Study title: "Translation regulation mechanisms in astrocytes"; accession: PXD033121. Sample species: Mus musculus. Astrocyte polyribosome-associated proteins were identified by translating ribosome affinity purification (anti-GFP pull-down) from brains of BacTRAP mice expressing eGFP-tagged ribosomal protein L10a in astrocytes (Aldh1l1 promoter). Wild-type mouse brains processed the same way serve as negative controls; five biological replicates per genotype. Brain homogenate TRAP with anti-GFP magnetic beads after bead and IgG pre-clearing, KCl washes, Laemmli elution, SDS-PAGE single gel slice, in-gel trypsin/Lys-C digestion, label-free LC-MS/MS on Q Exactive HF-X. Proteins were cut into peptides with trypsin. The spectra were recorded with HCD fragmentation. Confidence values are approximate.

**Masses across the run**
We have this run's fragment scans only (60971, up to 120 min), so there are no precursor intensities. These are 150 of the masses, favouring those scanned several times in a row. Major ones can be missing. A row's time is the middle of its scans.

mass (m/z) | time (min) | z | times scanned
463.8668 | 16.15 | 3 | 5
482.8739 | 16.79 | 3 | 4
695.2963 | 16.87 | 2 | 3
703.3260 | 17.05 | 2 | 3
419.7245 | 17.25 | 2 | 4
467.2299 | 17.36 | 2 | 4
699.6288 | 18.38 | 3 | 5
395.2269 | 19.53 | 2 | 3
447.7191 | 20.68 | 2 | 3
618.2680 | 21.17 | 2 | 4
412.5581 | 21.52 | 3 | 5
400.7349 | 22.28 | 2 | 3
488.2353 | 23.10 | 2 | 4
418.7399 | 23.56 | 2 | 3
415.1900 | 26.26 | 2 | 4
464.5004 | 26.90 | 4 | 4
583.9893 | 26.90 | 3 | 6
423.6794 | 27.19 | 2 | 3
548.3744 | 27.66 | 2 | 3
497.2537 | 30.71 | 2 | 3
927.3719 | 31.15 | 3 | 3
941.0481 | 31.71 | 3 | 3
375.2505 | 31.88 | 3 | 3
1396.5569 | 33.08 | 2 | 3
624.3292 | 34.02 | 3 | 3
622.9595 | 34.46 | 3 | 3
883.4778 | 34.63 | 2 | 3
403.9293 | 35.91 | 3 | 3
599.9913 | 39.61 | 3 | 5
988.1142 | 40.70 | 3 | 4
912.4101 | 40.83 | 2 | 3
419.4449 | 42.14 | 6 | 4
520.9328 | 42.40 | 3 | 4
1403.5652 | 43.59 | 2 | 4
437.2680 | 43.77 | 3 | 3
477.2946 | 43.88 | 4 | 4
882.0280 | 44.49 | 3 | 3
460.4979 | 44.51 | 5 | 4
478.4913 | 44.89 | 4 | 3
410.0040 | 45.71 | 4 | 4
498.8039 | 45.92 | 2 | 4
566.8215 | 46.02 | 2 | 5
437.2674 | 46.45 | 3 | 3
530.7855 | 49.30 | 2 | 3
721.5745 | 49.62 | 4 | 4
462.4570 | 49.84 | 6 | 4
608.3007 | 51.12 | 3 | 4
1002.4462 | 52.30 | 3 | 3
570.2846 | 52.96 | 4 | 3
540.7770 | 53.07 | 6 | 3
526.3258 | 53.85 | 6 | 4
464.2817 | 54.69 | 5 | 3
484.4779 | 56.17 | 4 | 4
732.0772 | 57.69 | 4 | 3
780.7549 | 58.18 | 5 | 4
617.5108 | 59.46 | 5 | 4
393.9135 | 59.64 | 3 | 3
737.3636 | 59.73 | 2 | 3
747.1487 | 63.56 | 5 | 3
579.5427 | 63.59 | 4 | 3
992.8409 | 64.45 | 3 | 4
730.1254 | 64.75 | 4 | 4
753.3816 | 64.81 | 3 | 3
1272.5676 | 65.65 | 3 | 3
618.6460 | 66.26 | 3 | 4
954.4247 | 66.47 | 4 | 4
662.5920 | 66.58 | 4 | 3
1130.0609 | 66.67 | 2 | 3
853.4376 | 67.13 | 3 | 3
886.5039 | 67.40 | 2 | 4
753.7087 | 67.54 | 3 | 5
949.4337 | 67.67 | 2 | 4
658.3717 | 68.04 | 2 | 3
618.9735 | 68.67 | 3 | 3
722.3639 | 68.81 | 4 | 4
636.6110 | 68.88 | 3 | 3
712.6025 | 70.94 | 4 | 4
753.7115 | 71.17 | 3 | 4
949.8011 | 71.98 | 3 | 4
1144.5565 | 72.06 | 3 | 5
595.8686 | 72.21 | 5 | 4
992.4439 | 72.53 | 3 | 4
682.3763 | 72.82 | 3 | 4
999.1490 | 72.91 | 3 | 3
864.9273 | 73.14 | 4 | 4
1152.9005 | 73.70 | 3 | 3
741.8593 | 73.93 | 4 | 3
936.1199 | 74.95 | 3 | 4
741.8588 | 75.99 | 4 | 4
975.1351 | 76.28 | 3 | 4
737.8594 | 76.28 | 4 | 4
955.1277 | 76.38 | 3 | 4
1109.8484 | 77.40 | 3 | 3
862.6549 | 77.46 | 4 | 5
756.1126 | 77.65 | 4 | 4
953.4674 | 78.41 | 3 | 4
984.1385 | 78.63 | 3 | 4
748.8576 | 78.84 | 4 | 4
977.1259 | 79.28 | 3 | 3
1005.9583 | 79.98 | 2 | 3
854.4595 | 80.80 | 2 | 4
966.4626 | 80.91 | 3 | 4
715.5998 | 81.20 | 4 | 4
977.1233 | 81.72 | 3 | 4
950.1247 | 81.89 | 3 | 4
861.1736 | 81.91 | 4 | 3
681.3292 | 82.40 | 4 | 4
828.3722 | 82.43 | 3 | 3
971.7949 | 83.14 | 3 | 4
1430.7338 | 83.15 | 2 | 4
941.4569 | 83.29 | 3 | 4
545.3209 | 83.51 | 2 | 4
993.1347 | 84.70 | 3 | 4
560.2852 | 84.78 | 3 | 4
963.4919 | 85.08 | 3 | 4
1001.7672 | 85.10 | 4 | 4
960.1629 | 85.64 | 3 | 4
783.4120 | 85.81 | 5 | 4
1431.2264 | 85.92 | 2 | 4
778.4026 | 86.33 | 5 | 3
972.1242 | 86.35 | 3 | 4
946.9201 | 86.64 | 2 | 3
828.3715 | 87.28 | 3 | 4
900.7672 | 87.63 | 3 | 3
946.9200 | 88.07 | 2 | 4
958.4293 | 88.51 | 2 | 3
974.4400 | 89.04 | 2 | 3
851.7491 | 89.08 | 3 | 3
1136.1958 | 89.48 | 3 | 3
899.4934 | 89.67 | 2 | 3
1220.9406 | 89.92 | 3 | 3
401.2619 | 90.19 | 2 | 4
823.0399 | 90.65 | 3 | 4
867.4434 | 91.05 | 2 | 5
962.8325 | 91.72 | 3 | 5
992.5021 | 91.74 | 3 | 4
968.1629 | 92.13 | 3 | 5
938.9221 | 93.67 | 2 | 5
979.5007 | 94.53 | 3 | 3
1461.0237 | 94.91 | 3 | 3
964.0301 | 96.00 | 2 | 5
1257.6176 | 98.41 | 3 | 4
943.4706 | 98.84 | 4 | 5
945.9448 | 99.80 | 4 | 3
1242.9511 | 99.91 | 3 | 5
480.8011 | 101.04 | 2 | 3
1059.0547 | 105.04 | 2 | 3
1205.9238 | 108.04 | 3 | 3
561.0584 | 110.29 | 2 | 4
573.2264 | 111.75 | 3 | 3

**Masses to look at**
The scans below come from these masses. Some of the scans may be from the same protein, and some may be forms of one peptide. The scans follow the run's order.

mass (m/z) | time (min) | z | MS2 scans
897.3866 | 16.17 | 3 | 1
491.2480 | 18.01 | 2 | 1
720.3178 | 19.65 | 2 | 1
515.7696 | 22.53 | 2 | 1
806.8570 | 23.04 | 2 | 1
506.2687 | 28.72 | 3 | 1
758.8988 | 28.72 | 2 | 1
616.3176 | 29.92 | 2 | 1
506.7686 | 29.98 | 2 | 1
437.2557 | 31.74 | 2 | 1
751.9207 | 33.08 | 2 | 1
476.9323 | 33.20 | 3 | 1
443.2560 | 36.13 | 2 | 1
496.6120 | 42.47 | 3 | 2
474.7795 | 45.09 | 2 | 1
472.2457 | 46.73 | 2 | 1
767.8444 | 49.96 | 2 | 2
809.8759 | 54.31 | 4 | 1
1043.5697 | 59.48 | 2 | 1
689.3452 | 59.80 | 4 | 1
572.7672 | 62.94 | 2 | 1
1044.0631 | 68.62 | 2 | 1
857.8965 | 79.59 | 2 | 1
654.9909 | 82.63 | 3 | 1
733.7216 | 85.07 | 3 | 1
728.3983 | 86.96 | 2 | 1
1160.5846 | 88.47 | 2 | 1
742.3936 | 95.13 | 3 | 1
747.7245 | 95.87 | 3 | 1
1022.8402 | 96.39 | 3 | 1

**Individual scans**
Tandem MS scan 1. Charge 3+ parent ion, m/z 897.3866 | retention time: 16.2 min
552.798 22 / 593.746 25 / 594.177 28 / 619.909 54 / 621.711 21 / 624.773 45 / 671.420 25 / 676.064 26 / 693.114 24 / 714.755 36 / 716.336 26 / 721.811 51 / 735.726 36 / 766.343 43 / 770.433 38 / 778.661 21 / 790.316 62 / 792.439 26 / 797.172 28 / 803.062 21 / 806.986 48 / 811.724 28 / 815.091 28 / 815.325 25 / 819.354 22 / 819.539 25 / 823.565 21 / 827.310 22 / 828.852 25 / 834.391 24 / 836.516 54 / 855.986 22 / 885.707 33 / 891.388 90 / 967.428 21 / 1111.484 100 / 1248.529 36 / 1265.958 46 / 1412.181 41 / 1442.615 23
Assignments:
624.773  y(13)++
721.811  b(15)++
766.343  y(7)
790.316  y(16)-NH3++
891.388  parent-H2O+++
967.428  y(10)
1111.484  y(12)
1248.529  y(13)
1442.615  b(15)
Top candidate: GRHGSGSGHSSSYGQHGSGSGWSSSSGR [uncertain]
Protein: Hornerin (HRNR, Q86YZ3, Homo sapiens), a common contaminant, if the peptide is right

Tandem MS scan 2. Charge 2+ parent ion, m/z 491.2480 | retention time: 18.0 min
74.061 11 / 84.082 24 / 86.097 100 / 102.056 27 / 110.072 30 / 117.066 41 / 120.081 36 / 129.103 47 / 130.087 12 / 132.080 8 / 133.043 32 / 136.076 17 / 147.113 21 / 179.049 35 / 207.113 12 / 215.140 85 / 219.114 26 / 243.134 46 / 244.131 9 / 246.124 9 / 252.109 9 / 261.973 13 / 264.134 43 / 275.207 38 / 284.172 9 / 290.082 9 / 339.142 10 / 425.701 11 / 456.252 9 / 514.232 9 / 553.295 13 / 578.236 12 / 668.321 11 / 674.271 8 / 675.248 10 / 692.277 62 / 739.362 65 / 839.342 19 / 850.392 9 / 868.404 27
Assignments:
84.082  immonium K-NH3
86.097  immonium L/I
102.056  immonium E
129.103  y(1)-H2O
130.087  y(1)-NH3
136.076  immonium Y
147.113  y(1)
215.140  a(2)
243.134  b(2)
244.131  int DK
275.207  y(2)
425.701  y(7)-H2O++
553.295  y(4)
668.321  y(5)
739.362  y(6)
850.392  y(7)-H2O
868.404  y(7)
Top candidate: LEADYDKK [secure]
Protein: Regulator of nonsense transcripts 1 (Upf1, Q9EPU0)

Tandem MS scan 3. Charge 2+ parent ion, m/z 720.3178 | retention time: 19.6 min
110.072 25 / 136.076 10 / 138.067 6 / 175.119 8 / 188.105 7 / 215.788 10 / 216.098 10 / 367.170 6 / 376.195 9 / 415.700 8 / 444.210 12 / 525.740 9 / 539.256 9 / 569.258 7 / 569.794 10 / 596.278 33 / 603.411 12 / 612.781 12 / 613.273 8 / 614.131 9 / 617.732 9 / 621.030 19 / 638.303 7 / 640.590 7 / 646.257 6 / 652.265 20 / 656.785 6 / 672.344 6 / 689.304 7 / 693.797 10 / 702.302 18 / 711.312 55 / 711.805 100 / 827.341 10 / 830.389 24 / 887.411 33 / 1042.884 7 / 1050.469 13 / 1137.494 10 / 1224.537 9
Assignments:
110.072  immonium H
136.076  immonium Y
175.119  y(1)
188.105  a(2)
216.098  b(2)
367.170  y(7)++
376.195  y(4)
415.700  y(8)++
444.210  y(9)++
525.740  y(10)++
539.256  y(5)
569.258  y(11)++
596.278  y(6)
612.781  y(12)++
711.312  parent-H2O++
711.805  parent-NH3++
827.341  b(8)-NH3
830.389  y(8)
887.411  y(9)
1050.469  y(10)
1137.494  y(11)
1224.537  y(12)
Top candidate: QSSSYGPHGYGSGR [secure]
Protein: Hornerin (HRNR, Q86YZ3, Homo sapiens), a common contaminant

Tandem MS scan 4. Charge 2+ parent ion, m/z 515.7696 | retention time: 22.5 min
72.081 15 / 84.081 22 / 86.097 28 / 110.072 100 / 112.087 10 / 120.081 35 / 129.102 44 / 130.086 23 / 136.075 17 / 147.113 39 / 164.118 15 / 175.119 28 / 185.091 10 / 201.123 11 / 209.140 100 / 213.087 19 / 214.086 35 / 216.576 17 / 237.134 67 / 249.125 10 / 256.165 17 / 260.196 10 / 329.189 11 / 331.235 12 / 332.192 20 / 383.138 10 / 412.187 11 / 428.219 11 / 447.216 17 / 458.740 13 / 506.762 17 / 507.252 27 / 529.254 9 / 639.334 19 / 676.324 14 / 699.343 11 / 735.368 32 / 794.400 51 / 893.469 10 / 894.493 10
Assignments:
72.081  immonium V
84.081  immonium K-NH3
110.072  immonium H
120.081  immonium F
129.102  y(1)-H2O
130.086  y(1)-NH3
147.113  y(1)
201.123  y(2)-NH3
209.140  a(2)
237.134  b(2)
249.125  int TF
332.192  y(3)
447.216  y(4)
506.762  parent-H2O++
507.252  parent-NH3++
529.254  y(5)-NH3
676.324  y(6)-NH3
699.343  b(6)
794.400  y(7)
893.469  y(8)
Top candidate: HVTFVDNAK [secure]
Protein: Ubiquitin-like modifier-activating enzyme ATG7 (Atg7, Q9D906)

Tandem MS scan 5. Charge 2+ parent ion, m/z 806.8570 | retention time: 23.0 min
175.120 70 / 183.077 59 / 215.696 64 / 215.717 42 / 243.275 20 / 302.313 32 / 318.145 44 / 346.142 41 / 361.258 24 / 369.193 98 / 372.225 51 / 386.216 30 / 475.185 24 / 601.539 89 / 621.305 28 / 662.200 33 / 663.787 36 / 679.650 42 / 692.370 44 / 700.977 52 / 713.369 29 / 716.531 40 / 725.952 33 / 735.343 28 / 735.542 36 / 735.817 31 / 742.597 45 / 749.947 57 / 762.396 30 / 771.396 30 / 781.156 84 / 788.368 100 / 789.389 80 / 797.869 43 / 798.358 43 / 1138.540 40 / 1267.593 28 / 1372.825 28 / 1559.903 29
Assignments:
175.120  y(1)
183.077  b(2)
318.145  a(3)
346.142  b(3)
475.185  b(4)
713.369  y(7)
798.358  parent-NH3++
1138.540  y(12)
1267.593  y(13)
Top candidate: (fo)-GPYESGSGHSSGLGHR [uncertain]
Protein: Hornerin (HRNR, Q86YZ3, Homo sapiens), a common contaminant, if the peptide is right

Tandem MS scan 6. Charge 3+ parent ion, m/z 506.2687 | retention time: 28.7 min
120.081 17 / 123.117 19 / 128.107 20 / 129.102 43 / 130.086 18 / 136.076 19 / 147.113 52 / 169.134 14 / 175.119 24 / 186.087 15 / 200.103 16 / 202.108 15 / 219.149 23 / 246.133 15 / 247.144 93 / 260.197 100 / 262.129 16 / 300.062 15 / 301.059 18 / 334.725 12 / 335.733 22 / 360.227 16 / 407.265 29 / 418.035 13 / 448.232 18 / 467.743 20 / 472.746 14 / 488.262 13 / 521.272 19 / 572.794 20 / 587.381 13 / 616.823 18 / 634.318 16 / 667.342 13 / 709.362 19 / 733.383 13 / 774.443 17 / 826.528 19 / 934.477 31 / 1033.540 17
Assignments:
129.102  a(2)
175.119  y(1)
467.743  y(8)++
572.794  y(10)-NH3++
616.823  y(11)++
709.362  y(13)++
774.443  y(7)
934.477  y(8)
1033.540  y(9)
Top candidate: VGQAQVC(cam)GSVLKDR [probable]
Protein: Syntaphilin (Snph, Q80U23)

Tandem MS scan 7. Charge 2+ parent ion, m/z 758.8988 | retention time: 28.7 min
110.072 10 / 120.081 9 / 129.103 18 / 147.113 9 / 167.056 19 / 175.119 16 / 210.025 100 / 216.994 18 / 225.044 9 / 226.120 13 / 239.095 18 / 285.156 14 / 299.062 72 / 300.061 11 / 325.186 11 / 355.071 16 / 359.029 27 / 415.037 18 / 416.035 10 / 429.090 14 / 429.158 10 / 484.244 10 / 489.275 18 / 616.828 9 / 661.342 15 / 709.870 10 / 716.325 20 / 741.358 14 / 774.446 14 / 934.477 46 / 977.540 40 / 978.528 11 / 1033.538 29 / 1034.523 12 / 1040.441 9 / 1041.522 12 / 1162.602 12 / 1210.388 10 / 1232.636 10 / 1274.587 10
The same neutral mass as scan 6, in a different charge state and at about the same time. The peaks in common include that scan's y(1), y(7), y(8), y(9) and y(11)++.
Assignments:
129.103  a(2)
175.119  y(1)
285.156  b(3)
484.244  b(5)
616.828  y(11)++
774.446  y(7)
934.477  y(8)
1033.538  y(9)
1232.636  y(11)
Top candidate: VGQAQVC(cam)GSVLKDR [probable]
Protein: Syntaphilin (Snph, Q80U23)

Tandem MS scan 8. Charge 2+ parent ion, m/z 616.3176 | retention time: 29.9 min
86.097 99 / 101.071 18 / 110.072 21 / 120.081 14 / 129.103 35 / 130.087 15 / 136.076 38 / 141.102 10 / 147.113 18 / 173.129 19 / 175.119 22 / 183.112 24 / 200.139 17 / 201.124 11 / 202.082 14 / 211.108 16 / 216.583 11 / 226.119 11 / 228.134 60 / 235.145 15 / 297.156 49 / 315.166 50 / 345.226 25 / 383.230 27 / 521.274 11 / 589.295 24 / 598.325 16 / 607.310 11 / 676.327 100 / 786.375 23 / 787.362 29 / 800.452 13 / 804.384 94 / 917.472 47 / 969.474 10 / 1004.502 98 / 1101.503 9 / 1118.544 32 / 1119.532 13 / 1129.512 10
Assignments:
86.097  immonium L/I
101.071  a(1)
129.103  y(1)-H2O
130.087  y(1)-NH3
147.113  y(1)
173.129  int SI-CO
183.112  int SI-H2O
200.139  a(2)
201.124  int SI
211.108  b(2)-NH3
228.134  b(2)
297.156  b(3)-H2O
315.166  b(3)
607.310  parent-H2O++
786.375  y(6)-H2O
787.362  y(6)-NH3
804.384  y(6)
917.472  y(7)
1004.502  y(8)
Top candidate: QVSIE(cam)EGERK [outside chance]; or QSVIQQSAQDK [outside chance]; or QVSIEE(cam)GERK [outside chance]; or QVSIEEGE(cam)RK [outside chance]
Protein: Ras-related protein Rab-6A (Rab6a, P35279), if the peptide is right

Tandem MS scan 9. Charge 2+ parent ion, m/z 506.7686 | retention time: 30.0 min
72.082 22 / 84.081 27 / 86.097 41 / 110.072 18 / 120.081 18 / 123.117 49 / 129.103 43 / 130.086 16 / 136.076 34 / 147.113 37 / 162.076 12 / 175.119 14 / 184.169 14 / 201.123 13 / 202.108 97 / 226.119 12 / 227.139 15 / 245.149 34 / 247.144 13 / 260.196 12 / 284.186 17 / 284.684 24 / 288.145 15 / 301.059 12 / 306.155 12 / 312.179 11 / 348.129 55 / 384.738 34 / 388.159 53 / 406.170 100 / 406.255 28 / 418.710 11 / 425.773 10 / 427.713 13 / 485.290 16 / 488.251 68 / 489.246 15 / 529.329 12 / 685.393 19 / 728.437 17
Assignments: no ion series assigned
Top candidate: no confident match

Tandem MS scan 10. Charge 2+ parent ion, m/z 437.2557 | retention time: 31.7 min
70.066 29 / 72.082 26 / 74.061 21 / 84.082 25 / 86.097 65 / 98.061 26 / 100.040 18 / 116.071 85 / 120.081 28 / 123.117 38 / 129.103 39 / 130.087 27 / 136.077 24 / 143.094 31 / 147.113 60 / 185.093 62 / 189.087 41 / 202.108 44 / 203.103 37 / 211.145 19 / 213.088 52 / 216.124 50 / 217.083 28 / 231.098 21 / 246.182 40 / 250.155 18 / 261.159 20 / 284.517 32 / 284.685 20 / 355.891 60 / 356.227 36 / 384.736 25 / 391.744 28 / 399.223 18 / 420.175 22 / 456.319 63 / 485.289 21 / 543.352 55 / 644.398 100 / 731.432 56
Assignments:
72.082  immonium V
84.082  immonium K-NH3
86.097  immonium L/I
129.103  y(1)-H2O
130.087  y(1)-NH3
147.113  y(1)
189.087  a(2)
217.083  b(2)
261.159  y(2)
356.227  y(3)-H2O
384.736  y(7)-H2O++
Top candidate: SEIVALNK [probable]; or ESLVLGQK [outside chance]
The evidence is split between these peptides.
Protein: Ras-specific guanine nucleotide-releasing factor 2 (Rasgrf2, P70392)

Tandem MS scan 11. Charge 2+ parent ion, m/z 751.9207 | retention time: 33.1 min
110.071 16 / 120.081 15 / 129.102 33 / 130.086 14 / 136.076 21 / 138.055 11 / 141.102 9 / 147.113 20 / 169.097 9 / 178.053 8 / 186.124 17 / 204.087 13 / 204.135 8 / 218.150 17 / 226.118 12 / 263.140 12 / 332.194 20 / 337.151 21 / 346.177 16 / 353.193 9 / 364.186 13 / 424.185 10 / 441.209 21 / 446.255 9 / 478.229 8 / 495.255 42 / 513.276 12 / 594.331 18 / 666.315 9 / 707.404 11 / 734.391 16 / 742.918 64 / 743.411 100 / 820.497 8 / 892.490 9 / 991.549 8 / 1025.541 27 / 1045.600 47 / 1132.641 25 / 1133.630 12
Assignments:
129.102  y(1)-H2O
130.086  y(1)-NH3
136.076  immonium Y
147.113  y(1)
218.150  y(2)
226.118  int PQ
263.140  int VY
332.194  y(3)
353.193  b(3)-H2O
441.209  b(4)-NH3
446.255  b(8)-H2O++
478.229  y(4)-NH3
495.255  y(4)
594.331  y(5)
666.315  b(6)-NH3
707.404  y(6)
742.918  parent-H2O++
743.411  parent-NH3++
820.497  y(7)
892.490  b(8)-NH3
991.549  b(9)-NH3
1045.600  y(9)
1132.641  y(10)
Top candidate: QGK(cam)SPQLLVYNAK [uncertain]; or (cam)-QGKSPQLLVYNAK [outside chance]
Too few site-determining ions to place the modification firmly.
Protein: Igk protein (Igk, I6L978), if the peptide is right

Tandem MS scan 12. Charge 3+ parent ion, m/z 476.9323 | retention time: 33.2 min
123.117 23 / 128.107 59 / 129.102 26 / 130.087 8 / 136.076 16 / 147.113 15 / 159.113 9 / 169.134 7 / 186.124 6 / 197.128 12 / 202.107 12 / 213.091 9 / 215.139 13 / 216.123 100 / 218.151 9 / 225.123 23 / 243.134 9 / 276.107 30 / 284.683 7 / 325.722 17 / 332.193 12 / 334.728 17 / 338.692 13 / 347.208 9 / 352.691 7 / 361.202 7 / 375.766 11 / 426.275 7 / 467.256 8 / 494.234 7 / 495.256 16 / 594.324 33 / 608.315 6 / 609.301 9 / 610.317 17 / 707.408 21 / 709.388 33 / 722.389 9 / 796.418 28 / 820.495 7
Assignments:
129.102  y(1)-H2O
130.087  y(1)-NH3
136.076  immonium Y
147.113  y(1)
218.151  y(2)
332.193  y(3)
352.691  b(7)-H2O++
495.256  y(4)
594.324  y(5)
609.301  b(6)
707.408  y(6)
722.389  b(7)
820.495  y(7)
Top candidate: (pyro)-QGKSPQLLVYNAK [secure]
Protein: Igk protein (Igk, I6L978)

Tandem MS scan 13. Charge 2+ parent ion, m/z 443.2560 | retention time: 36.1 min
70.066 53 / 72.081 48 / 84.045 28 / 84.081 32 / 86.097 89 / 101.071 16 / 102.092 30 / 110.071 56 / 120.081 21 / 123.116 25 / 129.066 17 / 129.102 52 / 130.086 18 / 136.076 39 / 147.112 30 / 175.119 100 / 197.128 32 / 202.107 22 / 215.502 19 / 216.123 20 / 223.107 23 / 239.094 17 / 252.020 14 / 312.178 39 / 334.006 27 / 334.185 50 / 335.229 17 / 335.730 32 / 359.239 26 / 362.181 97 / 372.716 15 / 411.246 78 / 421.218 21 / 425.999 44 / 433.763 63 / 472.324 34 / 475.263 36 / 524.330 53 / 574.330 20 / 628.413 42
Assignments:
72.081  immonium V
84.045  a(1)
86.097  immonium L/I
101.071  immonium Q
110.071  immonium H
175.119  y(1)
312.178  y(2)
334.185  a(3)
362.181  b(3)
411.246  y(3)
475.263  b(4)
524.330  y(4)
574.330  b(5)
Top candidate: (pyro)-QHLLVHR [probable]
Protein: Zinc finger and SCAN domain containing 25 (Zscan25, B2RX31)

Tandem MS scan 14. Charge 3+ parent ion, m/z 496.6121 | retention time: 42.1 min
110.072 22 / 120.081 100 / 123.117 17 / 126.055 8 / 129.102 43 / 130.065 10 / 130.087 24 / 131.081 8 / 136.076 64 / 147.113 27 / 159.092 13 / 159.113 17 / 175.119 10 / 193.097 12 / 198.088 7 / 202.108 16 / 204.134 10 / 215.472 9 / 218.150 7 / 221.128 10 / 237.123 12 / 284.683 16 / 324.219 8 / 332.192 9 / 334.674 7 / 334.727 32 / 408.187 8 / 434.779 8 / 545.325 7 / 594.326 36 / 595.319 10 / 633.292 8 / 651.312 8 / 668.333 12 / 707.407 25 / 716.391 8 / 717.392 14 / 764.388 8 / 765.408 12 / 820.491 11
Relative to scan 12, the neutral mass is about 59.04 Da heavier. The peaks in common include scan 12's y(1), y(2), y(3), y(5), y(6) and y(7). Moved by the same mass: scan 12's b(6) to 668.333.
Assignments:
129.102  y(1)-H2O
130.087  y(1)-NH3
136.076  immonium Y
147.113  y(1)
218.150  y(2)
332.192  y(3)
334.674  b(6)++
594.326  y(5)
651.312  b(6)-NH3
668.333  b(6)
707.407  y(6)
764.388  b(7)-NH3
820.491  y(7)
Top candidate: (ac)-QGKSPQLLVYNAK [favoured]
Protein: Igk protein (Igk, I6L978), if the peptide is right

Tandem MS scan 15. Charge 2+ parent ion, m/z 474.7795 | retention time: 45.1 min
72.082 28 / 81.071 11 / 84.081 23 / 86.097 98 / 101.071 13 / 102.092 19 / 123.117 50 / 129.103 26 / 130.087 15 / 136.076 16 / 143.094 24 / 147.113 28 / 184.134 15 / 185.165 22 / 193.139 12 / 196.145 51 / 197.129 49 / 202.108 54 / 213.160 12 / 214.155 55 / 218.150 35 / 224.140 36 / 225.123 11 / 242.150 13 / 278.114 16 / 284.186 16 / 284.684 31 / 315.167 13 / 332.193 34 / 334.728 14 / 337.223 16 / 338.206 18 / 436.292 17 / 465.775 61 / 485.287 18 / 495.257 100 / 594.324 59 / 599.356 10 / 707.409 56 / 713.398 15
Against scan 12, the neutral mass is about 480.23 Da lighter. The peaks in common include that scan's y(1), y(2), y(3), y(4), y(5) and y(6).
Assignments:
72.082  immonium V
84.081  immonium K-NH3
86.097  immonium L/I
101.071  a(1)
129.103  y(1)-H2O
130.087  y(1)-NH3
136.076  immonium Y
147.113  y(1)
185.165  int LV-CO
213.160  int LV
214.155  a(2)
218.150  y(2)
224.140  b(2)-H2O
225.123  b(2)-NH3
242.150  b(2)
278.114  int YN
315.167  y(3)-NH3
332.193  y(3)
337.223  b(3)-H2O
338.206  b(3)-NH3
436.292  b(4)-H2O
465.775  parent-H2O++
495.257  y(4)
594.324  y(5)
599.356  b(5)-H2O
707.409  y(6)
713.398  b(6)-H2O
Top candidate: QLLVYNAK [secure]
Protein: Igk protein (Igk, I6L978)

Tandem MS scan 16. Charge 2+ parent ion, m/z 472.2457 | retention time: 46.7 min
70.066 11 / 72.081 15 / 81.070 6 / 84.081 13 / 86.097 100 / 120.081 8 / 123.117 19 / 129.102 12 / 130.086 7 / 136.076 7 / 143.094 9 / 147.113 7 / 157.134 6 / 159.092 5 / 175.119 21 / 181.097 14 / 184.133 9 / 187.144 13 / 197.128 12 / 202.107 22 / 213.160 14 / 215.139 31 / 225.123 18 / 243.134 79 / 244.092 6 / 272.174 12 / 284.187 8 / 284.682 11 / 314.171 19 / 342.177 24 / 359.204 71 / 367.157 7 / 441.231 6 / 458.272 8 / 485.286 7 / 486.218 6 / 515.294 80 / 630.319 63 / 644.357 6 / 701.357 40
Assignments:
70.066  immonium P
72.081  immonium V
86.097  immonium L/I
175.119  y(1)
197.128  int VP
215.139  a(2)
225.123  b(2)-H2O
243.134  b(2)
244.092  int ADG
314.171  b(3)
342.177  y(3)-NH3
359.204  y(3)
458.272  y(4)
486.218  b(5)
515.294  y(5)
630.319  y(6)
701.357  y(7)
Top candidate: (fo)-TLADGVPSR [probable]; or T(fo)LADGVPSR [outside chance]
Too few site-determining ions to place the modification firmly.
Protein: Igk protein (Igk, I6L978)

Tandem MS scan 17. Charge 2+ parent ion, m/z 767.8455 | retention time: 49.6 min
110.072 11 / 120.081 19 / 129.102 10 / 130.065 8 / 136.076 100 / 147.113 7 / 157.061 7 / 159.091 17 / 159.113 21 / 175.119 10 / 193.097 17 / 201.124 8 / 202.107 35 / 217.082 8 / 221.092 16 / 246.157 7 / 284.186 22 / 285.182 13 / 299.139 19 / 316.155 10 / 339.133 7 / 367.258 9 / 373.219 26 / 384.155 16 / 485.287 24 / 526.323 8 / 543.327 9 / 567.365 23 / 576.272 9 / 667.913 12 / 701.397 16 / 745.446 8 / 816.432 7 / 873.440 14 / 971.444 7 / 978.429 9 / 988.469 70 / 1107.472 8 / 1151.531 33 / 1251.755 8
Assignments:
136.076  immonium Y
175.119  y(1)
193.097  a(2)
221.092  b(2)
373.219  y(3)
384.155  b(3)
543.327  y(5)
576.272  y(11)++
701.397  y(7)
873.440  y(9)
971.444  y(10)-NH3
988.469  y(10)
1151.531  y(11)
Top candidate: GYYYN(deam)GDSAGLPTR [secure]
Protein: Ubiquitin-like modifier-activating enzyme ATG7 (Atg7, Q9D906)

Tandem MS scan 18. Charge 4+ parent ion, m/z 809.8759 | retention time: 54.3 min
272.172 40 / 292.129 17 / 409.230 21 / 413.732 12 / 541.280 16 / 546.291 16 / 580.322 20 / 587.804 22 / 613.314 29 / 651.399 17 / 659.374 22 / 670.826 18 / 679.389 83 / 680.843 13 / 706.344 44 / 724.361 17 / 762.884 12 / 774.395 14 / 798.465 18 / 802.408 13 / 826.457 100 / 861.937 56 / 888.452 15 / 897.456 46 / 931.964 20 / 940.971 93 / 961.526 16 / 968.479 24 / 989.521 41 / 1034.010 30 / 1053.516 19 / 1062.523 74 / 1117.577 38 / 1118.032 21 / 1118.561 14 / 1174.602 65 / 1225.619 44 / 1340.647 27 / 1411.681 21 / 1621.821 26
Assignments:
724.361  y(12)++
Top candidate: C(cam)PTDELSLSNC(cam)AVVNEKDFQSGQHVM(ox)VR [uncertain]
Protein: Vesicle-fusing ATPase (Nsf, P46460), if the peptide is right

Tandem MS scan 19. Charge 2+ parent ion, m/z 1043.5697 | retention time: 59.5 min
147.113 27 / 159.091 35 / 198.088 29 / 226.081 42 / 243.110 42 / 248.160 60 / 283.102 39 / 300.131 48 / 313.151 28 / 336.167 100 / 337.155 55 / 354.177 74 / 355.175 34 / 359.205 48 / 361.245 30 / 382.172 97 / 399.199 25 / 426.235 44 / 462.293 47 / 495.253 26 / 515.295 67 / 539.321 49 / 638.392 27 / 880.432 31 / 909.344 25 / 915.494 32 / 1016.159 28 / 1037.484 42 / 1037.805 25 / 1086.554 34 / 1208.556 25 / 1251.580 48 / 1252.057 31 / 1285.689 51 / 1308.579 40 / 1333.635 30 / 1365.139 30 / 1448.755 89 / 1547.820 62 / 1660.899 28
Assignments:
313.151  b(3)
359.205  y(3)
426.235  b(4)
515.295  y(5)
539.321  b(5)
638.392  b(6)
915.494  b(8)
1285.689  y(12)
1448.755  y(13)
1547.820  y(14)
1660.899  y(15)
Top candidate: SPQLLVYNAK(cam)TLADGVPSR [outside chance]; or SPQLLVYNAKTLAD(cam)GVPSR [outside chance]
Too few site-determining ions to place the modification firmly.
Protein: Igk protein (Igk, I6L978), if the peptide is right

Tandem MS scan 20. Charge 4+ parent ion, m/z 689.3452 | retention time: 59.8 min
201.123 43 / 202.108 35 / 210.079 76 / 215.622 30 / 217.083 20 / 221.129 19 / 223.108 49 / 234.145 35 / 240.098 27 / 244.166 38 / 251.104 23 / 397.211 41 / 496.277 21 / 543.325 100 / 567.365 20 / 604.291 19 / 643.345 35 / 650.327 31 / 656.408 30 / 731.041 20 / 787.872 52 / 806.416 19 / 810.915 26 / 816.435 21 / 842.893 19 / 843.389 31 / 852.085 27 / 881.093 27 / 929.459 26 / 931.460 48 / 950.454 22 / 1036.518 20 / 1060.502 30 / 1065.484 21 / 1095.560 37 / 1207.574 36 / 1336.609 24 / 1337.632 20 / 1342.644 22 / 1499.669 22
Assignments:
201.123  b(2)
244.166  y(2)
543.325  y(6)
604.291  y(11)++
656.408  y(7)
816.435  y(8)
852.085  y(22)+++
881.093  y(23)+++
931.460  y(9)
1060.502  y(10)
1095.560  y(19)++
1207.574  y(11)
1336.609  y(12)
1499.669  y(13)
Top candidate: ISYSNPVRQPLYEFEDC(cam)LGGGKPK [secure]
Protein: Ubiquitin-like modifier-activating enzyme ATG7 (Atg7, Q9D906)

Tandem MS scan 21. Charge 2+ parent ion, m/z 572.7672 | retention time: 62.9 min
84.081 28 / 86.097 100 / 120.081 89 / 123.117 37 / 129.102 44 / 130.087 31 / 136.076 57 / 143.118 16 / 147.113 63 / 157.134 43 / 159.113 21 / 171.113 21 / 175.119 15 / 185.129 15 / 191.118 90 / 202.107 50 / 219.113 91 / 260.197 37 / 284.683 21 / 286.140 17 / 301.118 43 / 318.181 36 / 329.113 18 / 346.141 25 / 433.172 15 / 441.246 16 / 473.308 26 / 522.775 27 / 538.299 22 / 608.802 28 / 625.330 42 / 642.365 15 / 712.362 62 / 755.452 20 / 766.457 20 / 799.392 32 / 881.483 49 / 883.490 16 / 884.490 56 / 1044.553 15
Assignments:
86.097  immonium L/I
136.076  immonium Y
143.118  a(2)
171.113  b(2)
175.119  y(1)
286.140  b(3)
433.172  b(4)
538.299  y(4)
625.330  y(5)
712.362  y(6)
Top candidate: LGDM(ox)SSYSIR [secure]
Protein: Tumor protein D54 (Tpd52l2, Q9CYZ2)

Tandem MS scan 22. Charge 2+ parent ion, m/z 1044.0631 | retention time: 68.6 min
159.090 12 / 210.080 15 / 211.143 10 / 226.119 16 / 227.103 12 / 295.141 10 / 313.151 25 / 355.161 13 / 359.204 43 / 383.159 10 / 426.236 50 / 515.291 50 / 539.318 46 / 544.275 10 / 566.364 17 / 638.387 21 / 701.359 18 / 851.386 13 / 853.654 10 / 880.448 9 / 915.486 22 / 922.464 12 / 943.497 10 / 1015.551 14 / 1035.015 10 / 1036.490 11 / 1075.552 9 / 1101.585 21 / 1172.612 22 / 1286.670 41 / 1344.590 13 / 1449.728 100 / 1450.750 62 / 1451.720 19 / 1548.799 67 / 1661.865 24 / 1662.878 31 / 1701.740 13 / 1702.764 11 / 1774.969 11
Compared with scan 16, this peptide measures about 1143.63 Da heavier. Recurring here: scan 16's y(3), y(5) and y(7).
Assignments:
226.119  int PQ
295.141  b(3)-H2O
313.151  b(3)
359.204  y(3)
426.236  b(4)
515.291  y(5)
539.318  b(5)
638.387  b(6)
701.359  y(7)
915.486  b(8)
943.497  y(17)-NH3++
1101.585  y(10)
1172.612  b(10)
1286.670  y(12)
1449.728  y(13)
1548.799  y(14)
1661.865  y(15)
1662.878  y(15) iso1
1774.969  y(16)
Top candidate: SPQLLVYNAK(cm)TLADGVPSR [favoured]
Protein: Igk protein (Igk, I6L978), if the peptide is right

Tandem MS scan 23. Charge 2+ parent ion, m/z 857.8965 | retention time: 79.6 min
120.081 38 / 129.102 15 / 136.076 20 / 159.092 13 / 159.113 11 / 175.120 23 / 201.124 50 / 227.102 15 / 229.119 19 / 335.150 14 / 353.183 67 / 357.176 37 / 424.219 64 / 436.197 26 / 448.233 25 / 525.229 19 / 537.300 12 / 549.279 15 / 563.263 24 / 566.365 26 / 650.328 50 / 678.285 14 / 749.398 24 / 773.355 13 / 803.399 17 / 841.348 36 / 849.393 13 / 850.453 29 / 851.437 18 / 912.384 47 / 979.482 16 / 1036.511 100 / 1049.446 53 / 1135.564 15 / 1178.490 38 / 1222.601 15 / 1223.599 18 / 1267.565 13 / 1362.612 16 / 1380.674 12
Assignments:
136.076  immonium Y
175.120  y(1)
201.124  int DL-CO
229.119  int DL
335.150  y(2)
353.183  b(3)
424.219  b(4)
448.233  y(3)
525.229  y(8)++
537.300  b(5)
563.263  y(4)
678.285  y(5)
803.399  b(7)
841.348  y(6)
849.393  parent-NH3++
912.384  y(7)
1049.446  y(8)
1178.490  y(9)
1267.565  b(11)
1362.612  y(11)
Top candidate: (pyro)-QIQALEHAYDDLC(cam)R [secure]
Protein: Ubiquitin-like modifier-activating enzyme ATG7 (Atg7, Q9D906)

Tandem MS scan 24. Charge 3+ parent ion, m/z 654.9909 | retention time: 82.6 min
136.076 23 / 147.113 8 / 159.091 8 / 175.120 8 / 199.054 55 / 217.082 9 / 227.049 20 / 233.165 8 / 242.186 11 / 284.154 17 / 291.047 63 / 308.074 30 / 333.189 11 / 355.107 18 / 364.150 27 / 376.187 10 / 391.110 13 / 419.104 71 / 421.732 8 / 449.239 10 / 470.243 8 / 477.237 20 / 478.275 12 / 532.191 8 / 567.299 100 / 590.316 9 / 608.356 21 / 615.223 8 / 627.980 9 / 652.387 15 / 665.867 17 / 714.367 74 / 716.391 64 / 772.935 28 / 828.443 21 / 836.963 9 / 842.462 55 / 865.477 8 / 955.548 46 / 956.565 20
Assignments:
175.120  y(1)
217.082  int TD
227.049  b(2)-CH4SO
242.186  int LK
284.154  y(5)++
291.047  b(2)
333.189  y(3)
355.107  b(3)-CH4SO
364.150  int TDF
376.187  int DFI
391.110  a(3)
419.104  b(3)
421.732  y(7)++
470.243  y(4)
477.237  int LTDF
478.275  y(8)++
532.191  b(4)
567.299  y(5)
608.356  y(10)++
615.223  b(5)-H2O
665.867  y(11)++
714.367  y(6)
716.391  y(12)++
772.935  y(13)++
828.443  y(14)-NH3++
836.963  y(14)++
842.462  y(7)
955.548  y(8)
Top candidate: C(pyrocam)M(ox)QLTDFILKFPHSAR [probable]
Protein: Large ribosomal subunit protein eL14 (Rpl14, Q9CR57)

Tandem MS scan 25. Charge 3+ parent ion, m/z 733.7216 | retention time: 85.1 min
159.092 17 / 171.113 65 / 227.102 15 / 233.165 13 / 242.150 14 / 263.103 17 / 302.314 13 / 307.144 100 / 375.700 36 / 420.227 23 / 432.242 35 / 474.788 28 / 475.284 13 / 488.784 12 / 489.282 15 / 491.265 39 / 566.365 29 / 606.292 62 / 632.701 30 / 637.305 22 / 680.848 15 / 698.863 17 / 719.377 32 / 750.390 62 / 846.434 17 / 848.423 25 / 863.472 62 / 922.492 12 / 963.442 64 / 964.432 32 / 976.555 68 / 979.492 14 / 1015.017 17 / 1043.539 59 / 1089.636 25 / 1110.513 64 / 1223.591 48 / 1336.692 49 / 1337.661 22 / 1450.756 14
Assignments:
171.113  b(2)
242.150  b(3)
263.103  int FD
307.144  y(2)
375.700  b(8)++
420.227  y(3)
432.242  b(9)++
488.784  b(10)++
489.282  b(10)++ iso1
491.265  y(4)
606.292  y(5)
719.377  y(6)
750.390  b(8)
846.434  b(9)-NH3
848.423  y(7)
863.472  b(9)
922.492  y(16)++
963.442  y(8)
976.555  b(10)
979.492  y(17)++
1015.017  y(18)++
1043.539  y(19)++
1089.636  b(11)
1110.513  y(9)
1223.591  y(10)
1336.692  y(11)
Top candidate: LGANSGLHIIIFDEIDAIC(cam)K [secure]
Protein: Vesicle-fusing ATPase (Nsf, P46460)

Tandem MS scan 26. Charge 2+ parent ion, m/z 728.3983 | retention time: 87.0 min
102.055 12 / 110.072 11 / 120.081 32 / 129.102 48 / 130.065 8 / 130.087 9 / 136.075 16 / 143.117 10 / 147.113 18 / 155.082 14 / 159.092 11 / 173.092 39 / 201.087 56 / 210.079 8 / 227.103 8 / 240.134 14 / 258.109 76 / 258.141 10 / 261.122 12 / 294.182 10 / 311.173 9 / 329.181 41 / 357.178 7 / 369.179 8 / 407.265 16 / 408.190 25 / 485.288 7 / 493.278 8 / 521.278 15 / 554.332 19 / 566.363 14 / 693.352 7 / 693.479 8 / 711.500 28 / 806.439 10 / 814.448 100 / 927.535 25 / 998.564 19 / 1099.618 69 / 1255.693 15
Assignments:
102.055  immonium E
120.081  immonium F
129.102  y(1)-H2O
130.087  y(1)-NH3
136.075  immonium Y
147.113  y(1)
173.092  a(2)
201.087  b(2)
258.109  b(3)
261.122  int PY
294.182  y(2)
329.181  a(4)
357.178  b(4)
407.265  y(3)
408.190  int PYF
521.278  int LPYF
554.332  y(4)
814.448  y(6)
927.535  y(7)
998.564  y(8)
1099.618  y(9)
1255.693  y(11)
Top candidate: AEGVTALPYFLFK [secure]
Protein: Ubiquitin-like modifier-activating enzyme ATG7 (Atg7, Q9D906)

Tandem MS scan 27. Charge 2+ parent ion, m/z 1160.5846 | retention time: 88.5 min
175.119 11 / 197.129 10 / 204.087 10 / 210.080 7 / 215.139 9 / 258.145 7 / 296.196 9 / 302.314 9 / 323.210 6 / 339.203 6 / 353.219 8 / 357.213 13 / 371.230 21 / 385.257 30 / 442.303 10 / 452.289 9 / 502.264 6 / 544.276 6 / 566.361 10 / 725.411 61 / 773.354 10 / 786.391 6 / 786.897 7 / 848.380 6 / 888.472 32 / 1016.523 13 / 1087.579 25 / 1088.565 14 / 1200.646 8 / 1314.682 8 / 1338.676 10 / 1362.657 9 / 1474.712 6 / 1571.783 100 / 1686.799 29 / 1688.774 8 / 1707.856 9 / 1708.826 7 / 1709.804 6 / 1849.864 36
Assignments:
175.119  y(1)
197.129  b(2)-H2O
215.139  b(2)
258.145  int TVG
296.196  b(3)-H2O
353.219  b(4)-H2O
357.213  int TVGV
371.230  b(4)
385.257  y(3)
452.289  b(5)-H2O
725.411  y(6)
786.391  y(13)++
786.897  y(13)++ iso1
888.472  y(7)
1016.523  y(8)
1087.579  y(9)
1200.646  y(10)
1314.682  y(11)
1474.712  y(12)
1571.783  y(13)
1686.799  y(14)
1849.864  y(15)
Top candidate: ITVGVYDPC(cam)NLAQYPGWPLR via the M+1 peak [secure]
Protein: Ubiquitin-like modifier-activating enzyme ATG7 (Atg7, Q9D906)

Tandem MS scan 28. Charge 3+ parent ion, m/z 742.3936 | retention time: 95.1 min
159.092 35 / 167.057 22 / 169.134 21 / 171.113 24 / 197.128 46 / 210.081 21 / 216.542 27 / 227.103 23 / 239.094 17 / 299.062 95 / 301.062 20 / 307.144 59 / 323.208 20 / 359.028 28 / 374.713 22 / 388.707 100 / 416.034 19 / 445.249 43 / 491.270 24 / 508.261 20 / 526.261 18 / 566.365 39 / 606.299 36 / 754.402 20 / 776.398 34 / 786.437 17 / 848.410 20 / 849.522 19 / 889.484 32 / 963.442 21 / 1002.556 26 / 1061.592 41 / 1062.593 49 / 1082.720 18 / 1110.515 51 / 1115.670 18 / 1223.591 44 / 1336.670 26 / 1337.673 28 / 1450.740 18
Compared with scan 25, this peptide measures about 26.02 Da heavier. Recurring here: scan 25's y(2), y(4), y(5), y(7), y(8), y(9), y(10) and y(11). Moved by the same mass, divided by the ion's charge: scan 25's b(2) to 197.128, b(8) to 776.398, b(8)++ to 388.707, b(9) to 889.484, b(9)++ to 445.249.
Assignments:
169.134  a(2)
171.113  int GL
197.128  b(2)
307.144  y(2)
388.707  b(8)++
445.249  b(9)++
491.270  y(4)
508.261  b(6)-H2O
526.261  b(6)
606.299  y(5)
776.398  b(8)
848.410  y(7)
889.484  b(9)
963.442  y(8)
1002.556  b(10)
1110.515  y(9)
1115.670  b(11)
1223.591  y(10)
1336.670  y(11)
1337.673  y(11) iso1
Top candidate: (+26)-LGANSGLHIIIFDEIDAIC(cam)K [favoured]
Protein: Vesicle-fusing ATPase (Nsf, P46460), if the peptide is right

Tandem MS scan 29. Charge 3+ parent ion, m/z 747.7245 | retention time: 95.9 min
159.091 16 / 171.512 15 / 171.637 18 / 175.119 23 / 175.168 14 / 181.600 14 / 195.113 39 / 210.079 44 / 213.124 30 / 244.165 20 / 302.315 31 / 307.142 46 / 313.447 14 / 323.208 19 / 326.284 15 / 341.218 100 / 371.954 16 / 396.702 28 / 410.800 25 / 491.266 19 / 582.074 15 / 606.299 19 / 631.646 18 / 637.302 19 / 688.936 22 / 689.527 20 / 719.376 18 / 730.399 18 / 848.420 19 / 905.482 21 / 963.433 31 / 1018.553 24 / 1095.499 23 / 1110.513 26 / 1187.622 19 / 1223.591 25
Against scan 25, the neutral mass is about 42.01 Da heavier. Recurring here: that scan's y(2), y(4), y(5), y(6), y(7), y(8), y(9) and y(10). Moved by the same mass, divided by the ion's charge: that scan's b(2) to 213.124, b(8)++ to 396.702, b(9) to 905.482, b(10) to 1018.553.
Assignments:
195.113  b(2)-H2O
213.124  b(2)
307.142  y(2)
396.702  b(8)++
491.266  y(4)
606.299  y(5)
719.376  y(6)
848.420  y(7)
905.482  b(9)
963.433  y(8)
1018.553  b(10)
1110.513  y(9)
1223.591  y(10)
Top candidate: (ac)-LGANSGLHIIIFDEIDAIC(cam)K [probable]
Protein: Vesicle-fusing ATPase (Nsf, P46460)

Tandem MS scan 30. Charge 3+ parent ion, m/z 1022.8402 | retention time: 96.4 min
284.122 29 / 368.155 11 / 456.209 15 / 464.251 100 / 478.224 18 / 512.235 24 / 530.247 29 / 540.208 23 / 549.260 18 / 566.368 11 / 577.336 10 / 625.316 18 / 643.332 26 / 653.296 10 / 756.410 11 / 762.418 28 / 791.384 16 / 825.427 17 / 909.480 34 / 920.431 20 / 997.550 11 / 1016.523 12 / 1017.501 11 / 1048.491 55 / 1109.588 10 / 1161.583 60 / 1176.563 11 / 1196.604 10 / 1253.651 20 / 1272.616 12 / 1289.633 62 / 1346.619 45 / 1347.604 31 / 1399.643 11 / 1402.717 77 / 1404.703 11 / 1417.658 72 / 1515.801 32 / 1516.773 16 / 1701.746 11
Assignments:
284.122  int PAD
368.155  b(4)
464.251  y(4)
540.208  b(6)
577.336  y(5)
653.296  b(7)
762.418  y(7)
825.427  y(16)++
909.480  y(8)
1109.588  y(10)
1253.651  y(12)
1346.619  b(13)
1399.643  b(14)-H2O
1417.658  b(14)
Top candidate: (pyro)-QQGAGDLC(cam)PSHLVAPADLGSSLFANIPGYK [probable]
Protein: Ubiquitin-like modifier-activating enzyme ATG7 (Atg7, Q9D906)
Likely interfering peptide: SLEAEILQLQEELASSER (2+, m/z 1023.03): y(4) 478.224, b(5) 530.247, y(5) 549.260, b(6) 643.332, b(7) 756.410, y(8) 920.431, y(9) 1048.491, y(10) 1161.583, y(11) 1289.633, y(12) 1402.717, y(13) 1515.801

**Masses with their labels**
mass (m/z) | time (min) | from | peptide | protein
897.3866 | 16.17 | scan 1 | GRHGSGSGHSSSYGQHGSGSGWSSSSGR (uncertain) | HRNR of Homo sapiens, a contaminant, if the peptide is right
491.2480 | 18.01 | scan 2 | LEADYDKK | Upf1
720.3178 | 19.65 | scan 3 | QSSSYGPHGYGSGR | HRNR of Homo sapiens, a contaminant
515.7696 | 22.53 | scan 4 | HVTFVDNAK | Atg7
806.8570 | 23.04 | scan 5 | (fo)-GPYESGSGHSSGLGHR (only a guess) | HRNR of Homo sapiens, a contaminant, if the peptide is right
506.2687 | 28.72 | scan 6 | VGQAQVC(cam)GSVLKDR | Snph
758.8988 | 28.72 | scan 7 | VGQAQVC(cam)GSVLKDR | Snph
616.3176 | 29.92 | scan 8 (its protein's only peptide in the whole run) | QVSIE(cam)EGERK (only a guess) | Rab6a, if the peptide is right (rests on one peptide)
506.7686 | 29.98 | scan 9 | unknown | -
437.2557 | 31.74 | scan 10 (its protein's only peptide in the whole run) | SEIVALNK | Rasgrf2 (rests on one peptide)
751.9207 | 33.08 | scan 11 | QGK(cam)SPQLLVYNAK (uncertain) | Igk, if the peptide is right
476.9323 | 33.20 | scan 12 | (pyro)-QGKSPQLLVYNAK | Igk
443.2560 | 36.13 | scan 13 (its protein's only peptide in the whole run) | (pyro)-QHLLVHR | Zscan25 (rests on one peptide)
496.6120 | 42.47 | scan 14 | (ac)-QGKSPQLLVYNAK (uncertain) | Igk, if the peptide is right
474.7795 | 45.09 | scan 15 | QLLVYNAK | Igk
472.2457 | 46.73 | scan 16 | (fo)-TLADGVPSR (site uncertain) | Igk
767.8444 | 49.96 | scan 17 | GYYYN(deam)GDSAGLPTR | Atg7
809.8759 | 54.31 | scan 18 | C(cam)PTDELSLSNC(cam)AVVNEKDFQSGQHVM(ox)VR (uncertain) | Nsf, if the peptide is right
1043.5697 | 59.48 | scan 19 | SPQLLVYNAK(cam)TLADGVPSR (only a guess) | Igk, if the peptide is right
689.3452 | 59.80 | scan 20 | ISYSNPVRQPLYEFEDC(cam)LGGGKPK | Atg7
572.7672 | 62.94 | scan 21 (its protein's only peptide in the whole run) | LGDM(ox)SSYSIR | Tpd52l2 (rests on one peptide)
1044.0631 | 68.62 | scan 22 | SPQLLVYNAK(cm)TLADGVPSR (uncertain) | Igk, if the peptide is right
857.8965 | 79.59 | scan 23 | (pyro)-QIQALEHAYDDLC(cam)R | Atg7
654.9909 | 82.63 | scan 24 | C(pyrocam)M(ox)QLTDFILKFPHSAR | Rpl14
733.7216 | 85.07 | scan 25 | LGANSGLHIIIFDEIDAIC(cam)K | Nsf
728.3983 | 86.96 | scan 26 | AEGVTALPYFLFK | Atg7
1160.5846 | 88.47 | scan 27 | ITVGVYDPC(cam)NLAQYPGWPLR via the M+1 peak | Atg7
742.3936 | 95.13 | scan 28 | (+26)-LGANSGLHIIIFDEIDAIC(cam)K (uncertain) | Nsf, if the peptide is right
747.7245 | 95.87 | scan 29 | (ac)-LGANSGLHIIIFDEIDAIC(cam)K | Nsf
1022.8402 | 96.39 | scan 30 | (pyro)-QQGAGDLC(cam)PSHLVAPADLGSSLFANIPGYK | Atg7

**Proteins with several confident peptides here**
- Scans 4, 17, 20, 23, 26, 27 and 30: 7 peptides of Ubiquitin-like modifier-activating enzyme ATG7 (Atg7, Q9D906). These scans cover residues 45-58, 172-198, 223-242, 377-409 and 513-542 of its 698 residues.
- Scans 12, 15 and 16: 3 peptides of Igk protein (Igk, I6L978). These scans cover residues 60-81 of its 234 residues. Scans 11, 14, 19 and 22 may belong here too.